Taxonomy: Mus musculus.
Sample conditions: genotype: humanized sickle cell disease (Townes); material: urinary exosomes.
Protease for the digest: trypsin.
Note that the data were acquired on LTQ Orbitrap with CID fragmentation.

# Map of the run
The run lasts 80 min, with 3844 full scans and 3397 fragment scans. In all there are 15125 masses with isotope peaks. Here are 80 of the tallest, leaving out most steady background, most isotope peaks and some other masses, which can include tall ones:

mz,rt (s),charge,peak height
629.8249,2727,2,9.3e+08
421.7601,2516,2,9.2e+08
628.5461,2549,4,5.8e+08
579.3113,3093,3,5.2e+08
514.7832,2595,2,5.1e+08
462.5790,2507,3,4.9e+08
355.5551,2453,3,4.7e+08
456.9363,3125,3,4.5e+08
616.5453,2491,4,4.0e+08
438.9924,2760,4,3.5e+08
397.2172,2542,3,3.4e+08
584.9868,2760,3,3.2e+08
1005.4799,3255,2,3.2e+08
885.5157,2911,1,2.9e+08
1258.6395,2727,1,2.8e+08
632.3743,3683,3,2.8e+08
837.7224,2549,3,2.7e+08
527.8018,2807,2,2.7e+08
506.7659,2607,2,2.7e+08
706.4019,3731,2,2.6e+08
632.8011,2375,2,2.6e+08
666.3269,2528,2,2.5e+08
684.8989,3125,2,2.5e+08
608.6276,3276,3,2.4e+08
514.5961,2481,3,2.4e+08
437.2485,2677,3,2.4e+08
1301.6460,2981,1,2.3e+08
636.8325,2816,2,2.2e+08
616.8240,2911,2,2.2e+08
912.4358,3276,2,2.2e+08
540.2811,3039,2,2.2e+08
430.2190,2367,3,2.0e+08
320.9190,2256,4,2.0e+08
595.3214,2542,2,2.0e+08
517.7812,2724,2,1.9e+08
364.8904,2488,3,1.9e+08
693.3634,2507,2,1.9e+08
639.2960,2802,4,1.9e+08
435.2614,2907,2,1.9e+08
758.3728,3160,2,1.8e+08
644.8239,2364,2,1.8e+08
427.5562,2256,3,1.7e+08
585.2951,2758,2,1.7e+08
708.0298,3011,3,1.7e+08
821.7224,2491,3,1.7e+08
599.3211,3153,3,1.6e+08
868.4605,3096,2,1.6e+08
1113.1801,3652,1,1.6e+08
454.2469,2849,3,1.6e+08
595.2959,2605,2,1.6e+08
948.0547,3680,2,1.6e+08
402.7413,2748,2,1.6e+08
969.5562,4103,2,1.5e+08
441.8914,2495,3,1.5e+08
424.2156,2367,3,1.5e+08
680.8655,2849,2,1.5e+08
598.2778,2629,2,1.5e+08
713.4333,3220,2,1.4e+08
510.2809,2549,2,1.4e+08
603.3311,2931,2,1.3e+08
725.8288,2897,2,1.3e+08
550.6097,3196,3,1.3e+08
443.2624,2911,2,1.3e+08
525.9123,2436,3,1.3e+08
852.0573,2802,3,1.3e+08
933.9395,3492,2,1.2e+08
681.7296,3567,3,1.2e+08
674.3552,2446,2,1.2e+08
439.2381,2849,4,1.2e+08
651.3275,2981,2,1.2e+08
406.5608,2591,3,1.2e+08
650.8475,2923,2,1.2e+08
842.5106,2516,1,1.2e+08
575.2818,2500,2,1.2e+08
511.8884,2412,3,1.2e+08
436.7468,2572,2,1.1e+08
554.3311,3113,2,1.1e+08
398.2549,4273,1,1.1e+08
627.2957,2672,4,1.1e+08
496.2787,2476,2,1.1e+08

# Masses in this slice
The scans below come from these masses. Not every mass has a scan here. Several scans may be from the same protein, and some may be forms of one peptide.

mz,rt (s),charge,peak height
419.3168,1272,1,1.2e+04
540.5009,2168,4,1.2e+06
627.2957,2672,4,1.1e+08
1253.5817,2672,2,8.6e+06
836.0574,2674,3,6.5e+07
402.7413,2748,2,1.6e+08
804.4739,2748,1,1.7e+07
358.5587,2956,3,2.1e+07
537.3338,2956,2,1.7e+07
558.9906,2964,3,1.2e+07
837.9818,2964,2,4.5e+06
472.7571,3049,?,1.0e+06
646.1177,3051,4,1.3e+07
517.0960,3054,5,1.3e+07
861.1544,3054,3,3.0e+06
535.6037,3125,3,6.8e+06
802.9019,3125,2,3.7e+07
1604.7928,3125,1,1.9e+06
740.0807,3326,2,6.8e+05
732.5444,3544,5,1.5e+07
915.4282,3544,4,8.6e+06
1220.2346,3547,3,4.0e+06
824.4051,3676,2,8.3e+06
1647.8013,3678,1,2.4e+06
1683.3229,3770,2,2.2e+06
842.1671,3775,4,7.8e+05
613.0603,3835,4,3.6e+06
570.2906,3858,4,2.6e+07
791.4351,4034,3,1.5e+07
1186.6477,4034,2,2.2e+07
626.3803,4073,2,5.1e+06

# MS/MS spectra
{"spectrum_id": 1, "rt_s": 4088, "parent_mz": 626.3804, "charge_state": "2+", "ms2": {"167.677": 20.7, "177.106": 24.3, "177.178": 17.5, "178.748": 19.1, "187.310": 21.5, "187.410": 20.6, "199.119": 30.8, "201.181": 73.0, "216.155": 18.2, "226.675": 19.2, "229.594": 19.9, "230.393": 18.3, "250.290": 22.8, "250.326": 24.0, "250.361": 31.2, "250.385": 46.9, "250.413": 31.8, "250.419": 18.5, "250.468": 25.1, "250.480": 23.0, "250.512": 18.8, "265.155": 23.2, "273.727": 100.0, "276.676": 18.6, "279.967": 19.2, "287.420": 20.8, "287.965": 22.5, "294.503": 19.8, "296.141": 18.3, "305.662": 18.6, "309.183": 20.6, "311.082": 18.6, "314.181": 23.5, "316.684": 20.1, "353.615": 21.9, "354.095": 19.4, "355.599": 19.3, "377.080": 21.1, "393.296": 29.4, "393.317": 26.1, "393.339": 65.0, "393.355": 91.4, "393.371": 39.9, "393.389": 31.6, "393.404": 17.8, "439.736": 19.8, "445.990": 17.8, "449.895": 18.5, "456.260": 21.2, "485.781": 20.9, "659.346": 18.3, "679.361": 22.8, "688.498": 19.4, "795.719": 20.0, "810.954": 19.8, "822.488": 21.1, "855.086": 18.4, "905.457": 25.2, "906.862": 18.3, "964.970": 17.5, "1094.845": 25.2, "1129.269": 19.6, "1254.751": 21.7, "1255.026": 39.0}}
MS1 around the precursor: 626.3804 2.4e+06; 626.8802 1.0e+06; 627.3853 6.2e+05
Suggested sequence: no confident match

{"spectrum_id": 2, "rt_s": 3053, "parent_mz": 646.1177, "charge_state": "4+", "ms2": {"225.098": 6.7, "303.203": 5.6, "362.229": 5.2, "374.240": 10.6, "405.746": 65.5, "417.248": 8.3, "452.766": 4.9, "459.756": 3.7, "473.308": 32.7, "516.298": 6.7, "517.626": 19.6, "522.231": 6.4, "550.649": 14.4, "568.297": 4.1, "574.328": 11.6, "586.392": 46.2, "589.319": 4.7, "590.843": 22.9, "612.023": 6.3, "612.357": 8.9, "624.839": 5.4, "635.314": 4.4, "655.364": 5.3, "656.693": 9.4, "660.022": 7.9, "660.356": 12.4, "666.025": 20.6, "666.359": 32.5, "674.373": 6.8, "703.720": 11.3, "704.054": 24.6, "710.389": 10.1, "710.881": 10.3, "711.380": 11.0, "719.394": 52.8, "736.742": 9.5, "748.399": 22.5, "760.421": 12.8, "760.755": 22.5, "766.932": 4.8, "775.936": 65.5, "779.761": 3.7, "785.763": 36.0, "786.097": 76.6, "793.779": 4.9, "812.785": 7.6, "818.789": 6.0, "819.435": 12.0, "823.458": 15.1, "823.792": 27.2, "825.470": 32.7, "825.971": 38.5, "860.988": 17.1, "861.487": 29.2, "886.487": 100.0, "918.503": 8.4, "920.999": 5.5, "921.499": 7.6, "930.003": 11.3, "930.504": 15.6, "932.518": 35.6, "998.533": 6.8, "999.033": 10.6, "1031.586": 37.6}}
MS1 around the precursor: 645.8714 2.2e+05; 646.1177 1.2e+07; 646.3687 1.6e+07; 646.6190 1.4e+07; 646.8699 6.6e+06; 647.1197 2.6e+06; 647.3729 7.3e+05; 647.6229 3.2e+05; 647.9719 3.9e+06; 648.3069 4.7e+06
Suggested sequence: ILSRYDIAVIQEVRDSHLVAVGK (very strong)
Source protein: Deoxyribonuclease-1 (Dnase1, P49183)
Assigned peaks:
303.203: y3
374.240: y4
473.308: y5
586.392: y6
362.229: y7++
405.746: y8++
590.843: y11++
655.364: y12++
719.394: y13++
775.936: y14++
517.626: y14+++
825.470: y15++
550.649: y15+++
860.988: y16++
574.328: y16+++
612.023: y17+++
785.763: y21+++
823.458: y22+++
748.399: b6
861.487: b7
932.518: b8
1031.586: b9
516.298: b9++
886.487: b15++
930.003: b16++
998.533: b17++
666.025: b17+++
703.720: b18+++
736.742: b19+++
760.421: b20+++
710.389: y13-H2O++
710.881: y13-NH3++
766.932: y14-H2O++
920.999: b16-H2O++
921.499: b16-NH3++
225.098: int SH
522.231: int SRYD
612.357: y17+++ 13C
666.359: b17+++ 13C
704.054: b18+++ 13C
711.380: y13-NH3++ 13C
760.755: b20+++ 13C
786.097: y21+++ 13C
823.792: y22+++ 13C
825.971: y15++ 13C
930.504: b16++ 13C
999.033: b17++ 13C

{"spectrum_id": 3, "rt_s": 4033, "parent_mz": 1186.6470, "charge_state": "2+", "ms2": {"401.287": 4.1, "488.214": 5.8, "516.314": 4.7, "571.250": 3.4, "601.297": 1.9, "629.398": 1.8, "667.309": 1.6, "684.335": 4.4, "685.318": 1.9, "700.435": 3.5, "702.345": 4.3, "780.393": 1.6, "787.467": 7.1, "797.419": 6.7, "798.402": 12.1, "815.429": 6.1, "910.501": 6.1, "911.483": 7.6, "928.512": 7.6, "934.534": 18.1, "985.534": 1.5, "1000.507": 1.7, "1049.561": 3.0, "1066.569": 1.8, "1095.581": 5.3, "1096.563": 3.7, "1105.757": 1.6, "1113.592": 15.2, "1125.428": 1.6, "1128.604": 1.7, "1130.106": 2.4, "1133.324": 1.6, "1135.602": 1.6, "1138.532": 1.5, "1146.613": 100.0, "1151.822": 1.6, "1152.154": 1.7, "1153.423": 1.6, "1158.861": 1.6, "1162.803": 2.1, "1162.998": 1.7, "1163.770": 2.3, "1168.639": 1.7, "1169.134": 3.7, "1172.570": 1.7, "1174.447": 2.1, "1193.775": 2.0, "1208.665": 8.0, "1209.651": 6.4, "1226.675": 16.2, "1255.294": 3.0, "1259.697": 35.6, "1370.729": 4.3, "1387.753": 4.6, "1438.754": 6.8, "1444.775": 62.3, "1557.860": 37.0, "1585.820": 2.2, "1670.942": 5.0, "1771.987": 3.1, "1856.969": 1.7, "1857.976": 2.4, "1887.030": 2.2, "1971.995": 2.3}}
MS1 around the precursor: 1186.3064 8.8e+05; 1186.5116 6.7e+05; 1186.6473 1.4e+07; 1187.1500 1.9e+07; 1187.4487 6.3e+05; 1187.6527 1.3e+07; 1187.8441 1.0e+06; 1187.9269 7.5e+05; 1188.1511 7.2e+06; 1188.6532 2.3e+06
Suggested sequence: IPEFNTIIGQLPDFSAIDLIR (very strong)
Source protein: Meprin A subunit alpha (Mep1a, P28825)
Assigned peaks:
401.287: y3
516.314: y4
629.398: y5
700.435: y6
787.467: y7
934.534: y8
1049.561: y9
1146.613: y10
1259.697: y11
1387.753: y12
1444.775: y13
1557.860: y14
1670.942: y15
1771.987: y16
1130.106: y20++
601.297: b5
702.345: b6
815.429: b7
928.512: b8
985.534: b9
1113.592: b10
1226.675: b11
1438.754: b13
1585.820: b14
1856.969: b17
1971.995: b18
1128.604: y10-H2O
1370.729: y12-NH3
684.335: b6-H2O
685.318: b6-NH3
797.419: b7-H2O
798.402: b7-NH3
910.501: b8-H2O
911.483: b8-NH3
1095.581: b10-H2O
1096.563: b10-NH3
1208.665: b11-H2O
1209.651: b11-NH3
488.214: int PEFN
1857.976: b17 13C

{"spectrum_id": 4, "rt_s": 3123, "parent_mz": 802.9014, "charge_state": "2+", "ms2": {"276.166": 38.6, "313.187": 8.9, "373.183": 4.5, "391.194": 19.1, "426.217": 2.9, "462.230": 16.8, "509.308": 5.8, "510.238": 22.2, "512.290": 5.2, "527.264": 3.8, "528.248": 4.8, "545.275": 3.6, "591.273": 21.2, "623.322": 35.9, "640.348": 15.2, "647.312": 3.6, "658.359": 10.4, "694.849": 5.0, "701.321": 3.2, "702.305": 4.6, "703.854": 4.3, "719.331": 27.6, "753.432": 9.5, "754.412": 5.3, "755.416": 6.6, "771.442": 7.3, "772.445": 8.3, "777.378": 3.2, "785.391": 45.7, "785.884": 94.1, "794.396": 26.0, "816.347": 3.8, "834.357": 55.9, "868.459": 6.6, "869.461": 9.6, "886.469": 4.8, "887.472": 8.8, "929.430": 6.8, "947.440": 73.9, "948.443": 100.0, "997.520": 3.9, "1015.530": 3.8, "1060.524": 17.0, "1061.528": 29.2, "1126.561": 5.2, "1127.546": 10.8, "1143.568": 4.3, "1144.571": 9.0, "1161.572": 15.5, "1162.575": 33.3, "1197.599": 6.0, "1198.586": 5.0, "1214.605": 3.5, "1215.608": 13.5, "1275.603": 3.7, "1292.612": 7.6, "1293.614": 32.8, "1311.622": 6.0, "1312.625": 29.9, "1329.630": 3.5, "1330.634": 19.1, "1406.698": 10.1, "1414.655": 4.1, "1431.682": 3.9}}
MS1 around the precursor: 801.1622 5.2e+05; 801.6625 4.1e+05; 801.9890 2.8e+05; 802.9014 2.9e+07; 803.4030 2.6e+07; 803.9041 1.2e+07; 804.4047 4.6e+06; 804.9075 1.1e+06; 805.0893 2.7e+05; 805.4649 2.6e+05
Suggested sequence: QAIMTILDQEADTR (very strong)
Source protein: Meprin A subunit alpha (Mep1a, P28825)
Assigned peaks:
276.166: y2
391.194: y3
462.230: y4
591.273: y5
719.331: y6
834.357: y7
947.440: y8
1060.524: y9
1161.572: y10
1292.612: y11
313.187: b3
545.275: b5
658.359: b6
771.442: b7
886.469: b8
1143.568: b10
1214.605: b11
1329.630: b12
373.183: y3-H2O
701.321: y6-H2O
702.305: y6-NH3
816.347: y7-H2O
929.430: y8-H2O
426.217: b4-H2O
527.264: b5-H2O
528.248: b5-NH3
640.348: b6-H2O
753.432: b7-H2O
754.412: b7-NH3
868.459: b8-H2O
1311.622: b12-H2O

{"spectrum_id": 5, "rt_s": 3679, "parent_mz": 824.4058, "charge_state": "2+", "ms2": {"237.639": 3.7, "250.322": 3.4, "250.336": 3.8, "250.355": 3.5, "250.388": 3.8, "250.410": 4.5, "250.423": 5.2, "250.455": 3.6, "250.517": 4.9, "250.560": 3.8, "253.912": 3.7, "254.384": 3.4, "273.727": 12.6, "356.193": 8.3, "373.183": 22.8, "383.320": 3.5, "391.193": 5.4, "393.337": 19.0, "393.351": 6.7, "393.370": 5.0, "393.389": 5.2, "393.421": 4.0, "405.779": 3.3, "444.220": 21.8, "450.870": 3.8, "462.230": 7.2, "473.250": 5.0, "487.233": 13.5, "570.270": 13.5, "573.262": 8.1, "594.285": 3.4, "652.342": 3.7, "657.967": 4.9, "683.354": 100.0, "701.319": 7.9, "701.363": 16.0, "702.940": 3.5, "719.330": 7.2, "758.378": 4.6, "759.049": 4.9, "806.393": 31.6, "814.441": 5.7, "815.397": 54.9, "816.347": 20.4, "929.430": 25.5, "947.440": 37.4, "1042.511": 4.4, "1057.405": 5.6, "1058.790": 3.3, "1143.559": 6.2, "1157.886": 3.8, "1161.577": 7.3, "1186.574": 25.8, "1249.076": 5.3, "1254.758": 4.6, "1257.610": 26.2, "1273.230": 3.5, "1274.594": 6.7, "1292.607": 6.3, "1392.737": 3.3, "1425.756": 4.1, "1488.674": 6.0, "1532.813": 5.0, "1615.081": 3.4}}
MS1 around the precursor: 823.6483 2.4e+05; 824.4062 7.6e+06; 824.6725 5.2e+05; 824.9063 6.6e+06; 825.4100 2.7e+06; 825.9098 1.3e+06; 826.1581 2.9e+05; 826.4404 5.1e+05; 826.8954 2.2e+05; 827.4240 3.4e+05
Compared with scan 4, the neutral mass is about 43.01 Da heavier. Shared peaks include scan 4's y3, y4, y6, y8, y10 and y11. Moved by the same mass: scan 4's b3 to 356.193, b6 to 701.363, b7 to 814.441, b10 to 1186.574, b11 to 1257.610.
Suggested sequence: (+43.01)-QAIMTILDQEADTR (strong)
Source protein: Meprin A subunit alpha (Mep1a, P28825)
Assigned peaks:
391.193: y3
462.230: y4
719.330: y6
947.440: y8
1161.577: y10
1292.607: y11
356.193: b3
487.233: b4
701.363: b6
814.441: b7
1186.574: b10
1257.610: b11
373.183: y3-H2O
444.220: y4-H2O
573.262: y5-H2O
701.319: y6-H2O
816.347: y7-H2O
929.430: y8-H2O
1042.511: y9-H2O
1143.559: y10-H2O
1274.594: y11-H2O
570.270: b5-H2O
683.354: b6-H2O
815.397: p-H2O++

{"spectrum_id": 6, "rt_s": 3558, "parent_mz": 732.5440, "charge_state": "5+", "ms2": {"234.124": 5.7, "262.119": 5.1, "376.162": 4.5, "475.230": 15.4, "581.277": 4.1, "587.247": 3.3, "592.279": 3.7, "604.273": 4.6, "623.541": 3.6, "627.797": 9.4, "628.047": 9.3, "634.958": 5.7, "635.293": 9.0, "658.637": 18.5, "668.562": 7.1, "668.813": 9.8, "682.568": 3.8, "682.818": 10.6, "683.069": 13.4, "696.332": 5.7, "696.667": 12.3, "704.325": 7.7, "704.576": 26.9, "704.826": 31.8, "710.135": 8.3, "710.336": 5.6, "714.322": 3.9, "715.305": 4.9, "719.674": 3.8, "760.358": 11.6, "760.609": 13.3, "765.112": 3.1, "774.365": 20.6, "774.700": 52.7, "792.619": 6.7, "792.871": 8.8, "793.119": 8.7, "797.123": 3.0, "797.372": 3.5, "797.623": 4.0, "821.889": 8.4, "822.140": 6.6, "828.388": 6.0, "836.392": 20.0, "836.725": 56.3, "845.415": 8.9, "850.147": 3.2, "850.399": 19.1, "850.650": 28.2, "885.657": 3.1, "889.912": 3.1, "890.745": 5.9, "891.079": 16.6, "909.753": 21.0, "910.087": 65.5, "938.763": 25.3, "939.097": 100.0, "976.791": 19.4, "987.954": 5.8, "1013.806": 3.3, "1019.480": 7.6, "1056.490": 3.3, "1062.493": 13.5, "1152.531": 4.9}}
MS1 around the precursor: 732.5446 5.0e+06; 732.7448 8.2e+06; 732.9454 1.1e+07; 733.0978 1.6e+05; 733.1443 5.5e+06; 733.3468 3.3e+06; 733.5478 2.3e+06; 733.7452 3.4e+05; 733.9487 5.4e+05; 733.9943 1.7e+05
Suggested sequence: NFNVEQISGYWFSIAEASDEREKIEEHGSMR (strong)
Source protein: Major urinary protein 21 (Mup21, Q80YX8)
Assigned peaks:
634.958: y16+++
658.637: y17+++
696.332: y18+++
774.365: y20+++
836.392: y21+++
890.745: y22+++
909.753: y23+++
938.763: y24+++
262.119: b2
376.162: b3
475.230: b4
604.273: b5
845.415: b7
1152.531: b10
587.247: b5-NH3
714.322: b6-H2O
715.305: b6-NH3
828.388: b7-NH3
234.124: a2
635.293: y16+++ 13C
696.667: y18+++ 13C
774.700: y20+++ 13C
836.725: y21+++ 13C
891.079: y22+++ 13C
910.087: y23+++ 13C

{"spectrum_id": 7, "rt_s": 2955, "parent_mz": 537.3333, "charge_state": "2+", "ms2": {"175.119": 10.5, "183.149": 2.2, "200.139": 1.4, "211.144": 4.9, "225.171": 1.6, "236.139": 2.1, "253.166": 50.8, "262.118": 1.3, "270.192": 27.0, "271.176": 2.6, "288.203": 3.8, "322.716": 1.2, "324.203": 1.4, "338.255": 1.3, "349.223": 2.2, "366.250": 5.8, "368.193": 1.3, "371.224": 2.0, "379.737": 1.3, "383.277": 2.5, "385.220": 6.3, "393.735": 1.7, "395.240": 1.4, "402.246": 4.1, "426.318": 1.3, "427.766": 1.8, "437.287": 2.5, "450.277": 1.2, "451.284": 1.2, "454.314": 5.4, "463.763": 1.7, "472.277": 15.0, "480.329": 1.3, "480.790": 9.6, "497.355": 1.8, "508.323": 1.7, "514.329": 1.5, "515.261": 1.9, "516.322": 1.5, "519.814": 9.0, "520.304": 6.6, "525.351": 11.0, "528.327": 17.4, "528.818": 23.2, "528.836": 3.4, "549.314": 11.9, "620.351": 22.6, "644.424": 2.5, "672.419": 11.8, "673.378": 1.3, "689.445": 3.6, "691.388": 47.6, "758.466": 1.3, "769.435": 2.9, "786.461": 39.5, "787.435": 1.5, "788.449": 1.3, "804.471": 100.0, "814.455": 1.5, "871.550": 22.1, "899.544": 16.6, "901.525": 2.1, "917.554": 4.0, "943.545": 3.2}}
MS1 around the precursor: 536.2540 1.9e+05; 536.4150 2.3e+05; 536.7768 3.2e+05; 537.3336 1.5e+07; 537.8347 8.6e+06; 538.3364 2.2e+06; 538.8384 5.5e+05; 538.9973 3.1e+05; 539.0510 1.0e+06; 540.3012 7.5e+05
Suggested sequence: LRIAAFNIR (very strong)
Source protein: Deoxyribonuclease-1 (Dnase1, P49183)
Assigned peaks:
175.119: y1
288.203: y2
402.246: y3
549.314: y4
620.351: y5
691.388: y6
804.471: y7
480.790: y8++
270.192: b2
383.277: b3
454.314: b4
525.351: b5
672.419: b6
786.461: b7
393.735: b7++
899.544: b8
450.277: b8++
271.176: y2-NH3
385.220: y3-NH3
943.545: y8-NH3
472.277: y8-NH3++
253.166: b2-NH3
366.250: b3-NH3
437.287: b4-NH3
508.323: b5-NH3
769.435: b7-NH3
426.318: a4
497.355: a5
644.424: a6
758.466: a7
871.550: a8
528.327: p-H2O++
528.818: p-NH3++
262.118: int FN

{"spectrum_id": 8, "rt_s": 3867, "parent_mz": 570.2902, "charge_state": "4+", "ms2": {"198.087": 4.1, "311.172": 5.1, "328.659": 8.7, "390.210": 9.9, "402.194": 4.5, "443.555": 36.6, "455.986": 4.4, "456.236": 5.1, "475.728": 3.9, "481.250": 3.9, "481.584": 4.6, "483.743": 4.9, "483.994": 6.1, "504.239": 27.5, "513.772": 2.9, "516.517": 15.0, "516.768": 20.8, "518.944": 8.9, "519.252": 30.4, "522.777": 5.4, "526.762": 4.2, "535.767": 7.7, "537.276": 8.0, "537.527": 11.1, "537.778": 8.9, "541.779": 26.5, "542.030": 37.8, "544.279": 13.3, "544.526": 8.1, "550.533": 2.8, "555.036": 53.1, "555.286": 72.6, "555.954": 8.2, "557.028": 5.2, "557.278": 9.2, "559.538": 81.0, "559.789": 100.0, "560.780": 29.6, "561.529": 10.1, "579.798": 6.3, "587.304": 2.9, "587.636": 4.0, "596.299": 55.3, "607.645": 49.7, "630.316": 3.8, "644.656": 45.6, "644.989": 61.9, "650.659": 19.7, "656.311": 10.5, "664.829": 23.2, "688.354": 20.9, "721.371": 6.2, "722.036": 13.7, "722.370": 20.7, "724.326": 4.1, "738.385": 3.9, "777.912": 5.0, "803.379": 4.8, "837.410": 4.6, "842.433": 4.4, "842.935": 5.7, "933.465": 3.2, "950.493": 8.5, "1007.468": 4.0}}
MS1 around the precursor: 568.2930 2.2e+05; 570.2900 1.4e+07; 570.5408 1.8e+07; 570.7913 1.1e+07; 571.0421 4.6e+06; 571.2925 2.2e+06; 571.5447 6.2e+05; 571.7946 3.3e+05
Suggested sequence: (+43.01)-ATIEHEILHALGFFHEQSR (weak)
Source protein: Meprin A subunit alpha (Mep1a, P28825), if the peptide is right
Assigned peaks:
390.210: y3
519.252: y4
656.311: y5
328.659: y5++
803.379: y6
402.194: y6++
475.728: y7++
1007.468: y8
504.239: y8++
560.780: y9++
596.299: y10++
664.829: y11++
443.555: y11+++
721.371: y12++
481.250: y12+++
777.912: y13++
518.944: y13+++
842.433: y14++
607.645: y15+++
650.659: y16+++
688.354: y17+++
516.517: y17++++
722.036: y18+++
541.779: y18++++
724.326: b6
837.410: b7
950.493: b8
544.279: b9++
579.798: b10++
738.385: b13++
587.304: b15+++
630.316: b16+++
198.087: b2-H2O
311.172: b3-H2O
481.584: y12+++ 13C
516.768: y17++++ 13C
542.030: y18++++ 13C
587.636: b15+++ 13C
722.370: y18+++ 13C
842.935: y14++ 13C

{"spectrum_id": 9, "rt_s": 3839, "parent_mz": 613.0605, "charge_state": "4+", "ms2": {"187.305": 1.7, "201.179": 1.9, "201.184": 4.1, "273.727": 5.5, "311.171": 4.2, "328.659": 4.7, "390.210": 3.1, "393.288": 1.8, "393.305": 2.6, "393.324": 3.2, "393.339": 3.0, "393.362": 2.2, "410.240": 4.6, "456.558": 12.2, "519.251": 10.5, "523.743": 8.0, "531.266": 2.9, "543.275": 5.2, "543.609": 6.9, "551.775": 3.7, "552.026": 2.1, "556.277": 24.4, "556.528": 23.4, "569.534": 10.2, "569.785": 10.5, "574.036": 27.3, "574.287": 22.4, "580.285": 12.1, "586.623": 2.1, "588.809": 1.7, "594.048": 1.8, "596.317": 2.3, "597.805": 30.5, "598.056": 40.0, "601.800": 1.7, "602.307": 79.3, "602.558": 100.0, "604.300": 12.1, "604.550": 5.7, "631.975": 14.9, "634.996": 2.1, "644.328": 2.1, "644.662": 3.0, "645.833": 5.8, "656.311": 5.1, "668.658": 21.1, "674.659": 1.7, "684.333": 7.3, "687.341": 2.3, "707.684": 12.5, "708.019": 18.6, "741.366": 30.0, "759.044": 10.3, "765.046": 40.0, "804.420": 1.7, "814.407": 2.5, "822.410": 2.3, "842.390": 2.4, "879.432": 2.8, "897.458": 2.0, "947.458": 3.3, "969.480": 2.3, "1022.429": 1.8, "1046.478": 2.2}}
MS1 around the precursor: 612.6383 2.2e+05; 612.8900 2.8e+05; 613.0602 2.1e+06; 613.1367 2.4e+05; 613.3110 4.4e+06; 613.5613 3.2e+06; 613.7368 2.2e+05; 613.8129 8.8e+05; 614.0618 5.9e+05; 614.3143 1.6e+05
Suggested sequence: (+43.01)-IATVQHEFLHALGFWHEQSR (moderate)
Source protein: Meprin A subunit beta (Mep1b, Q61847), if the peptide is right
Assigned peaks:
390.210: y3
519.251: y4
656.311: y5
328.659: y5++
842.390: y6
1046.478: y8
523.743: y8++
580.285: y9++
684.333: y11++
456.558: y11+++
814.407: y13++
543.275: y13+++
947.458: y15++
631.975: y15+++
674.659: y16+++
707.684: y17+++
741.366: y18+++
556.277: y18++++
765.046: y19+++
574.036: y19++++
822.410: b7
969.480: b8
645.833: b11++
804.420: b14++
897.458: b15++
644.328: b16+++
687.341: b17+++
759.044: b19+++
311.171: b3-H2O
410.240: b4-H2O
601.800: b10-NH3++
543.609: y13+++ 13C
556.528: y18++++ 13C
574.287: y19++++ 13C
644.662: b16+++ 13C
708.019: y17+++ 13C

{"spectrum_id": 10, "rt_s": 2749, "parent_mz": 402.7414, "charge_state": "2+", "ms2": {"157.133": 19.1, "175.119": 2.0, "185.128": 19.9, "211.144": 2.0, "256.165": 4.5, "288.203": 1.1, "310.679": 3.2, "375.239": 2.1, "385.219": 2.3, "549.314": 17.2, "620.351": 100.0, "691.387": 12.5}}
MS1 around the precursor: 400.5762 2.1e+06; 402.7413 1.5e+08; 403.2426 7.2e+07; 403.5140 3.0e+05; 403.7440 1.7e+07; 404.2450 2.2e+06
Relative to scan 7, the neutral mass is about 269.18 Da lighter. The peaks in common include scan 7's y1, y2, y4, y5 and y6. Shifted by that mass: scan 7's b4 to 185.128 (b2 here), b5 to 256.165 (b3 here).
Suggested sequence: IAAFNIR (very strong)
Source protein: Deoxyribonuclease-1 (Dnase1, P49183)
Assigned peaks:
175.119: y1
288.203: y2
549.314: y4
620.351: y5
310.679: y5++
691.387: y6
185.128: b2
256.165: b3
385.219: b4-H2O
157.133: a2

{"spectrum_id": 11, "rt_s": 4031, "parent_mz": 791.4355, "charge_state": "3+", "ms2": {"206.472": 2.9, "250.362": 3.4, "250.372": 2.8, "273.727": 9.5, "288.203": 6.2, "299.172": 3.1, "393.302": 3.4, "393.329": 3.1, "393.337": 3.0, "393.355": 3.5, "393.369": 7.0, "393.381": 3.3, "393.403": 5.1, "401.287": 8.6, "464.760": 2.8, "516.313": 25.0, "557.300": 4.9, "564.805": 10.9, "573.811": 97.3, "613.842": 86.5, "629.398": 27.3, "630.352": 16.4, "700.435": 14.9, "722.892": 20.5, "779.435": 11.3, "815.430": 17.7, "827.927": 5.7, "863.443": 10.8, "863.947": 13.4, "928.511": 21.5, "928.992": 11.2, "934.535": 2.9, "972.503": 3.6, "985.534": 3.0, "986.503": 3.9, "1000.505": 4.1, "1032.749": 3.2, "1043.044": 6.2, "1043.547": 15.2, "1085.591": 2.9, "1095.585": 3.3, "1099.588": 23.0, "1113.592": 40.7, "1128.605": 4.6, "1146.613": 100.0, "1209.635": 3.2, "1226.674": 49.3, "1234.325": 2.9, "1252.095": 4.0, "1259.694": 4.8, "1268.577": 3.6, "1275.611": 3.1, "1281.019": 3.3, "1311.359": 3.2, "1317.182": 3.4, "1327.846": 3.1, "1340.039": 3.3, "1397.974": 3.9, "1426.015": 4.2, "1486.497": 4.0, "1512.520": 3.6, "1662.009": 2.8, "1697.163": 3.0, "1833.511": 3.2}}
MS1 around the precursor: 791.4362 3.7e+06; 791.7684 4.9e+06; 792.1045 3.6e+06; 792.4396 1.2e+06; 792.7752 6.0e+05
The same neutral mass as scan 3, at another charge and at about the same time. The peaks in common include scan 3's b11, y3, y4, y5, y6, y8, y10 and y11.
Suggested sequence: IPEFNTIIGQLPDFSAIDLIR (very strong)
Source protein: Meprin A subunit alpha (Mep1a, P28825)
Assigned peaks:
288.203: y2
401.287: y3
516.313: y4
629.398: y5
700.435: y6
934.535: y8
1146.613: y10
573.811: y10++
1259.694: y11
630.352: y11++
722.892: y13++
779.435: y14++
815.430: b7
928.511: b8
985.534: b9
1113.592: b10
1226.674: b11
1128.605: y10-H2O
564.805: y10-H2O++
1095.585: b10-H2O
1085.591: a10
299.172: int IGQ

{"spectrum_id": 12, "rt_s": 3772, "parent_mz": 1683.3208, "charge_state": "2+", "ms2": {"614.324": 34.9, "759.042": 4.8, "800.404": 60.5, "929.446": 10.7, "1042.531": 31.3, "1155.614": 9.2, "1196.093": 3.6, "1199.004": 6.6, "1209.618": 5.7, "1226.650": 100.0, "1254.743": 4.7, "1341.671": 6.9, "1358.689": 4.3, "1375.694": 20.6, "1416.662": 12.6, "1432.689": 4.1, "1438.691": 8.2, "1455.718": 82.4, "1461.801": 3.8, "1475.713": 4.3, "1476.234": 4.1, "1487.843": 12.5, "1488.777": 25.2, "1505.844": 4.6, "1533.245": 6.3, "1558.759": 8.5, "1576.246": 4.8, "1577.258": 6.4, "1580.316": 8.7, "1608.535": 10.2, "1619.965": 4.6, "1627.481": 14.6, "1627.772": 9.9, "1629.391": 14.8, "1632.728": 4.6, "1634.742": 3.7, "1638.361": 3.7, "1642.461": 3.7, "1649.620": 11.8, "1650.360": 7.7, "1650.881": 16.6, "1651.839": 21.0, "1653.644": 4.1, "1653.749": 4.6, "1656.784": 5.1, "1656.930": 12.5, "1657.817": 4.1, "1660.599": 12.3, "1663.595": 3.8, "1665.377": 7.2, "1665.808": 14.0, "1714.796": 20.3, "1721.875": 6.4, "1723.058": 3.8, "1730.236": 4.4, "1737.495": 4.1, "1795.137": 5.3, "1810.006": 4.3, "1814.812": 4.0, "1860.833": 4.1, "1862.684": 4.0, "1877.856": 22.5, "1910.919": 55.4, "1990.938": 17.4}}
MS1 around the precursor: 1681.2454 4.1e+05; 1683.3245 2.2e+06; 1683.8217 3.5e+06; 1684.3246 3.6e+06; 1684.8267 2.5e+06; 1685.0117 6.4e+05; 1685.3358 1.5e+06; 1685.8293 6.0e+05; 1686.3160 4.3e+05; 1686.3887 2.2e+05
Suggested sequence: ITSNSGFLGLTFHLYSGDNDAILEWPVENR (strong)
Source protein: Meprin A subunit alpha (Mep1a, P28825)
Assigned peaks:
614.324: y5
800.404: y6
929.446: y7
1042.531: y8
1155.614: y9
1226.650: y10
1341.671: y11
1455.718: y12
1627.772: y14
1714.796: y15
1877.856: y16
1990.938: y17
1475.713: y26++
1576.246: y28++
1375.694: b13
1488.777: b14
1651.839: b15
1910.919: b18
1209.618: y10-NH3
1438.691: y12-NH3
1860.833: y16-NH3
1416.662: b26-NH3++

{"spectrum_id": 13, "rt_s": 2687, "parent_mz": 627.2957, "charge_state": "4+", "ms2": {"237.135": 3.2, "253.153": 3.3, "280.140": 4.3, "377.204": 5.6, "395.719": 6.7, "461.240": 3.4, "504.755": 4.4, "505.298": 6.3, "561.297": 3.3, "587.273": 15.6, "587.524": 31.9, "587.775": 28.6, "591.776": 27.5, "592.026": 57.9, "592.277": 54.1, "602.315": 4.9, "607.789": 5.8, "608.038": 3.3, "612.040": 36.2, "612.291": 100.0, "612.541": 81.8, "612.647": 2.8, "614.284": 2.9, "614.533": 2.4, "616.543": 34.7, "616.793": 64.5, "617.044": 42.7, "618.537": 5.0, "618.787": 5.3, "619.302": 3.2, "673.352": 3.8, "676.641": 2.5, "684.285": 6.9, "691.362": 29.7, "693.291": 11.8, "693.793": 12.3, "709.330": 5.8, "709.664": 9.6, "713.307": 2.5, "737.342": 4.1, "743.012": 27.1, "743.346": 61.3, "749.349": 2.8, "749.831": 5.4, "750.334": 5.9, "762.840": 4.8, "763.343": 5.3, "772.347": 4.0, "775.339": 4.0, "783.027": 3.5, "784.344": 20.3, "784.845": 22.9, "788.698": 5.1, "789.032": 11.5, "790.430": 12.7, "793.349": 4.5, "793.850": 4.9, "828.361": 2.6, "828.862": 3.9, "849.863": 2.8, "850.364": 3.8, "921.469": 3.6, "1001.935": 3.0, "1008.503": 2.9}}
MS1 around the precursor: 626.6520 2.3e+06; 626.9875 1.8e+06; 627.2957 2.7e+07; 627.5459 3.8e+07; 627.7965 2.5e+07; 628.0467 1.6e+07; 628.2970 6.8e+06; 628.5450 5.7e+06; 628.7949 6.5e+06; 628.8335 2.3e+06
Suggested sequence: (+43.01)-VHTVRDEEC(+57.02)SELSMVADKTEK (moderate)
Source protein: Major urinary protein 17 (Mup17, B5X0G2), if the peptide is right
Assigned peaks:
377.204: y3
505.298: y4
253.153: y4++
691.362: y6
790.430: y7
395.719: y7++
921.469: y8
461.240: y8++
1008.503: y9
504.755: y9++
561.297: y10++
749.349: y13++
709.330: y18+++
743.012: y19+++
788.698: y20+++
591.776: y20++++
280.140: b2
693.291: b11++
749.831: b12++
793.349: b13++
602.315: y5-H2O
673.352: y6-H2O
684.285: b11-H2O++
784.344: b13-H2O++
849.863: b14-H2O++
592.026: y20++++ 13C
592.277: y20++++ 13C2
693.793: b11++ 13C
709.664: y18+++ 13C
743.346: y19+++ 13C
750.334: b12++ 13C
784.845: b13-H2O++ 13C
789.032: y20+++ 13C
793.850: b13++ 13C
850.364: b14-H2O++ 13C

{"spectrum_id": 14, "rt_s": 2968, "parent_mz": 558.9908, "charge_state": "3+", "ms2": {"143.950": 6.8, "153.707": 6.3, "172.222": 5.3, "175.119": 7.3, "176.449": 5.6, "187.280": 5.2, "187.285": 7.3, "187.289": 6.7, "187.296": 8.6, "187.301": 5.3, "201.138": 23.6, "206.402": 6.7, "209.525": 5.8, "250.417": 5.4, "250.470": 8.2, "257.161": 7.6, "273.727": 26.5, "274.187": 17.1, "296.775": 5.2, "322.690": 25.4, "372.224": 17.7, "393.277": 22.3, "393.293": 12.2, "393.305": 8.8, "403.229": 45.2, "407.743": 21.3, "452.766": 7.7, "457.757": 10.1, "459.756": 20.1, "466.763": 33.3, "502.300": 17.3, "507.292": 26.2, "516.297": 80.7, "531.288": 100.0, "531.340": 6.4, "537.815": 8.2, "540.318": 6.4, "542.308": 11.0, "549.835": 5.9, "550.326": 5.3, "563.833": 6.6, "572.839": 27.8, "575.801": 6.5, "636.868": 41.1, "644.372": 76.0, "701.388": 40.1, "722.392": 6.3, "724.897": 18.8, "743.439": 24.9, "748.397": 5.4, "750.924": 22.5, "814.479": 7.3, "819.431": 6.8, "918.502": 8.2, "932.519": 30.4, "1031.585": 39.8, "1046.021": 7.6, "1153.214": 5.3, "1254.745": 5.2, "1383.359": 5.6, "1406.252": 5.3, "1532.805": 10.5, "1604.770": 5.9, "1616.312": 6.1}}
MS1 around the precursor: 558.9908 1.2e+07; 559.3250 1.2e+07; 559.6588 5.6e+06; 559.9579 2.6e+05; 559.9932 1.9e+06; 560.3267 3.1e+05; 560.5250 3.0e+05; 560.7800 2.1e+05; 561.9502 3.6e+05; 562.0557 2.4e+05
Relative to scan 2, this peptide measures about 906.49 Da lighter. Recurring here: scan 2's b6, b8, b9 and b9++. Shifted by that mass, divided by the ion's charge: scan 2's y14++ to 322.690 (y5++ here), y15++ to 372.224 (y6++ here), y16++ to 407.743 (y7++ here).
Suggested sequence: ILSRYDIAVIQEVR (very strong)
Source protein: Deoxyribonuclease-1 (Dnase1, P49183)
Assigned peaks:
175.119: y1
274.187: y2
403.229: y3
531.288: y4
644.372: y5
322.690: y5++
743.439: y6
372.224: y6++
814.479: y7
407.743: y7++
724.897: y12++
748.397: b6
932.519: b8
466.763: b8++
1031.585: b9
516.297: b9++
572.839: b10++
636.868: b11++
701.388: b12++
750.924: b13++
257.161: y2-NH3
457.757: b8-H2O++
507.292: b9-H2O++
563.833: b10-H2O++

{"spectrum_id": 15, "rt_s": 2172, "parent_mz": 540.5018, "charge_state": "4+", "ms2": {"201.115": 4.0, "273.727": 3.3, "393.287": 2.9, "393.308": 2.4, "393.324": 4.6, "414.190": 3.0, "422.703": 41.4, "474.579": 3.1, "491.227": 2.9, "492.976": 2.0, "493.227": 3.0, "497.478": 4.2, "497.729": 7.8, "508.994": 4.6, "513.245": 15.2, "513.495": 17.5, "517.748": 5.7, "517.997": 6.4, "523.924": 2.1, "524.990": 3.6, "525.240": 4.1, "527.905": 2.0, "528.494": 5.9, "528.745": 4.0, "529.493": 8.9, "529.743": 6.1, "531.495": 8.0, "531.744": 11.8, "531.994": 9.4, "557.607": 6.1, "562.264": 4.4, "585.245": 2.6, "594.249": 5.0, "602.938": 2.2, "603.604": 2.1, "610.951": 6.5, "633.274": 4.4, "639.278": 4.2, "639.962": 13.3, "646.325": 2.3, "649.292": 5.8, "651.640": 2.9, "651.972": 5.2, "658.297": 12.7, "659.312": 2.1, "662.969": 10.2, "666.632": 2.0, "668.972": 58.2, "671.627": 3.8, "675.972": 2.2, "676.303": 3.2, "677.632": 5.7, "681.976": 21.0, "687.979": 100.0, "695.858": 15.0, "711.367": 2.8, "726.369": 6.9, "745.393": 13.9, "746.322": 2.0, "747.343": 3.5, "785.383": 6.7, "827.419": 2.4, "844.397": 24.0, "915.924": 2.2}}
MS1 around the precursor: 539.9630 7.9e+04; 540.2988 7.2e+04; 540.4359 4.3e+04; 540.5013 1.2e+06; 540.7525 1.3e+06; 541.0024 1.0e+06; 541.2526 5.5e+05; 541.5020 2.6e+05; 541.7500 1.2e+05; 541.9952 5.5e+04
Suggested sequence: PGSSC(+57.02)TPRPSC(+57.02)KPGQAC(+57.02)SPK (very strong)
Source protein: Mucin-2 (Fcgbpl1, E9PVG8)
Assigned peaks:
491.227: y4
562.264: y5
747.343: y7
844.397: y8
422.703: y8++
785.383: y14++
523.924: y14+++
557.607: y15+++
915.924: y16++
610.951: y16+++
639.962: y17+++
668.972: y18+++
687.979: y19+++
594.249: b11++
658.297: b12++
639.278: b18+++
671.627: b19+++
414.190: y8-NH3++
585.245: b11-H2O++
649.292: b12-H2O++
726.369: int PRPSC(+57.02)K

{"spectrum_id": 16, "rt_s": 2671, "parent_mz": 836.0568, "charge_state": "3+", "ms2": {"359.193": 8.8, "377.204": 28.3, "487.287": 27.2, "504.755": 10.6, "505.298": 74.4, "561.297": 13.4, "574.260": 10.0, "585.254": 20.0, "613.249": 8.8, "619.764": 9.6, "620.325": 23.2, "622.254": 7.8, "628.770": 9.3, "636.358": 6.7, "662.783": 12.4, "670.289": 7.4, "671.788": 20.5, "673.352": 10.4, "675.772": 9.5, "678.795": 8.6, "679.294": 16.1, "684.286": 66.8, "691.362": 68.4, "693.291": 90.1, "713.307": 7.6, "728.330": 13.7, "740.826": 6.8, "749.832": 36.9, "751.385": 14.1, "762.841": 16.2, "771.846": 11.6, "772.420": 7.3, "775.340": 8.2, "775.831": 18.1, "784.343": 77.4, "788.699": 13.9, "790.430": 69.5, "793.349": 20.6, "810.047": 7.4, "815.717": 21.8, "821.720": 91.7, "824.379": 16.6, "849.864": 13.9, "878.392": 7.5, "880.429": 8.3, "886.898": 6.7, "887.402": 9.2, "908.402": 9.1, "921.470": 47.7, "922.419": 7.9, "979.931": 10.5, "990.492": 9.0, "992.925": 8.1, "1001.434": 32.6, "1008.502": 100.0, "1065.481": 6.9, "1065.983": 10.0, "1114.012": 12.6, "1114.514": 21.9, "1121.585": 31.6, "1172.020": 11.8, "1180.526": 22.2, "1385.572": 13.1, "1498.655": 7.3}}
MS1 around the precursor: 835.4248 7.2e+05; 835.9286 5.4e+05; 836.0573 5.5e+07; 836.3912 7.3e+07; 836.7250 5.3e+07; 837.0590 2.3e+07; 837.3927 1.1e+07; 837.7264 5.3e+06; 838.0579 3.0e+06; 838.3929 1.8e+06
Suggested sequence: (+43.01)-VHTVRDEEC(+57.02)SELSMVADKTEK (strong)
Source protein: Major urinary protein 17 (Mup17, B5X0G2)
Assigned peaks:
377.204: y3
505.298: y4
620.325: y5
691.362: y6
790.430: y7
921.470: y8
1008.502: y9
504.755: y9++
1121.585: y10
561.297: y10++
878.392: y15++
1114.012: y19++
788.699: y20+++
636.358: b5
751.385: b6
880.429: b7
585.254: b9++
628.770: b10++
1385.572: b11
693.291: b11++
1498.655: b12
749.832: b12++
793.349: b13++
908.402: b15++
1001.434: b17++
1065.481: b18++
1180.526: b20++
359.193: y3-H2O
487.287: y4-H2O
673.352: y6-H2O
772.420: y7-H2O
990.492: y9-H2O
619.764: b10-H2O++
684.286: b11-H2O++
740.826: b12-H2O++
784.343: b13-H2O++
849.864: b14-H2O++
992.925: b17-NH3++
1172.020: b20-NH3++
1065.983: b18++ 13C
1114.514: y19++ 13C

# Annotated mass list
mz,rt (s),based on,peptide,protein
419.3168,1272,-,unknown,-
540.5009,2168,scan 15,PGSSC(+57.02)TPRPSC(+57.02)KPGQAC(+57.02)SPK,Fcgbpl1
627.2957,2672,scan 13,(+43.01)-VHTVRDEEC(+57.02)SELSMVADKTEK (uncertain),"Mup17, if the peptide is right"
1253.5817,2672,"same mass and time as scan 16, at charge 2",(+43.01)-VHTVRDEEC(+57.02)SELSMVADKTEK,Mup17
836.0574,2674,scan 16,(+43.01)-VHTVRDEEC(+57.02)SELSMVADKTEK,Mup17
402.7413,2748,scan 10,IAAFNIR,Dnase1
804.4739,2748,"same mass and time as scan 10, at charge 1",IAAFNIR,Dnase1
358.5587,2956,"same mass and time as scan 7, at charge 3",LRIAAFNIR,Dnase1
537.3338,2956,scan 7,LRIAAFNIR,Dnase1
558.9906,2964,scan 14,ILSRYDIAVIQEVR,Dnase1
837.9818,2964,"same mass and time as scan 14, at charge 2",ILSRYDIAVIQEVR,Dnase1
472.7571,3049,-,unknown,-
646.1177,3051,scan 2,ILSRYDIAVIQEVRDSHLVAVGK,Dnase1
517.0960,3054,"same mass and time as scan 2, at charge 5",ILSRYDIAVIQEVRDSHLVAVGK,Dnase1
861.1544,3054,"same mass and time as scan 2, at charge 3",ILSRYDIAVIQEVRDSHLVAVGK,Dnase1
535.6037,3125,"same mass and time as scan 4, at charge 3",QAIMTILDQEADTR,Mep1a
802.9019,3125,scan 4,QAIMTILDQEADTR,Mep1a
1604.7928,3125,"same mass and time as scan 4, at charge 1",QAIMTILDQEADTR,Mep1a
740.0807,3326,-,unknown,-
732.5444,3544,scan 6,NFNVEQISGYWFSIAEASDEREKIEEHGSMR,Mup21
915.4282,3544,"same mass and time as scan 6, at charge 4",NFNVEQISGYWFSIAEASDEREKIEEHGSMR,Mup21
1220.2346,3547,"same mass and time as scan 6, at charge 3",NFNVEQISGYWFSIAEASDEREKIEEHGSMR,Mup21
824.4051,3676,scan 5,(+43.01)-QAIMTILDQEADTR,Mep1a
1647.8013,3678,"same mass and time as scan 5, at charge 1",(+43.01)-QAIMTILDQEADTR,Mep1a
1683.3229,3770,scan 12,ITSNSGFLGLTFHLYSGDNDAILEWPVENR,Mep1a
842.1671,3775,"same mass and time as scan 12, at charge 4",ITSNSGFLGLTFHLYSGDNDAILEWPVENR,Mep1a
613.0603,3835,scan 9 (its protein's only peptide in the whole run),(+43.01)-IATVQHEFLHALGFWHEQSR (uncertain),"Mep1b, if the peptide is right (rests on one peptide)"
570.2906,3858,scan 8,(+43.01)-ATIEHEILHALGFFHEQSR (uncertain),"Mep1a, if the peptide is right"
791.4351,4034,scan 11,IPEFNTIIGQLPDFSAIDLIR,Mep1a
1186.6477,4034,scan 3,IPEFNTIIGQLPDFSAIDLIR,Mep1a
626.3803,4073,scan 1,unknown,-

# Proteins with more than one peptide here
- Scans 2, 7, 10 and 14: 4 peptides of Deoxyribonuclease-1 (Dnase1, P49183). These scans cover residues 23-31 and 50-72 of its 284 residues.
- Scans 3, 4, 5, 11 and 12: 3 peptides of Meprin A subunit alpha (Mep1a, P28825). These scans cover residues 231-251 and 476-519 of its 747 residues. Scan 8 may belong here too.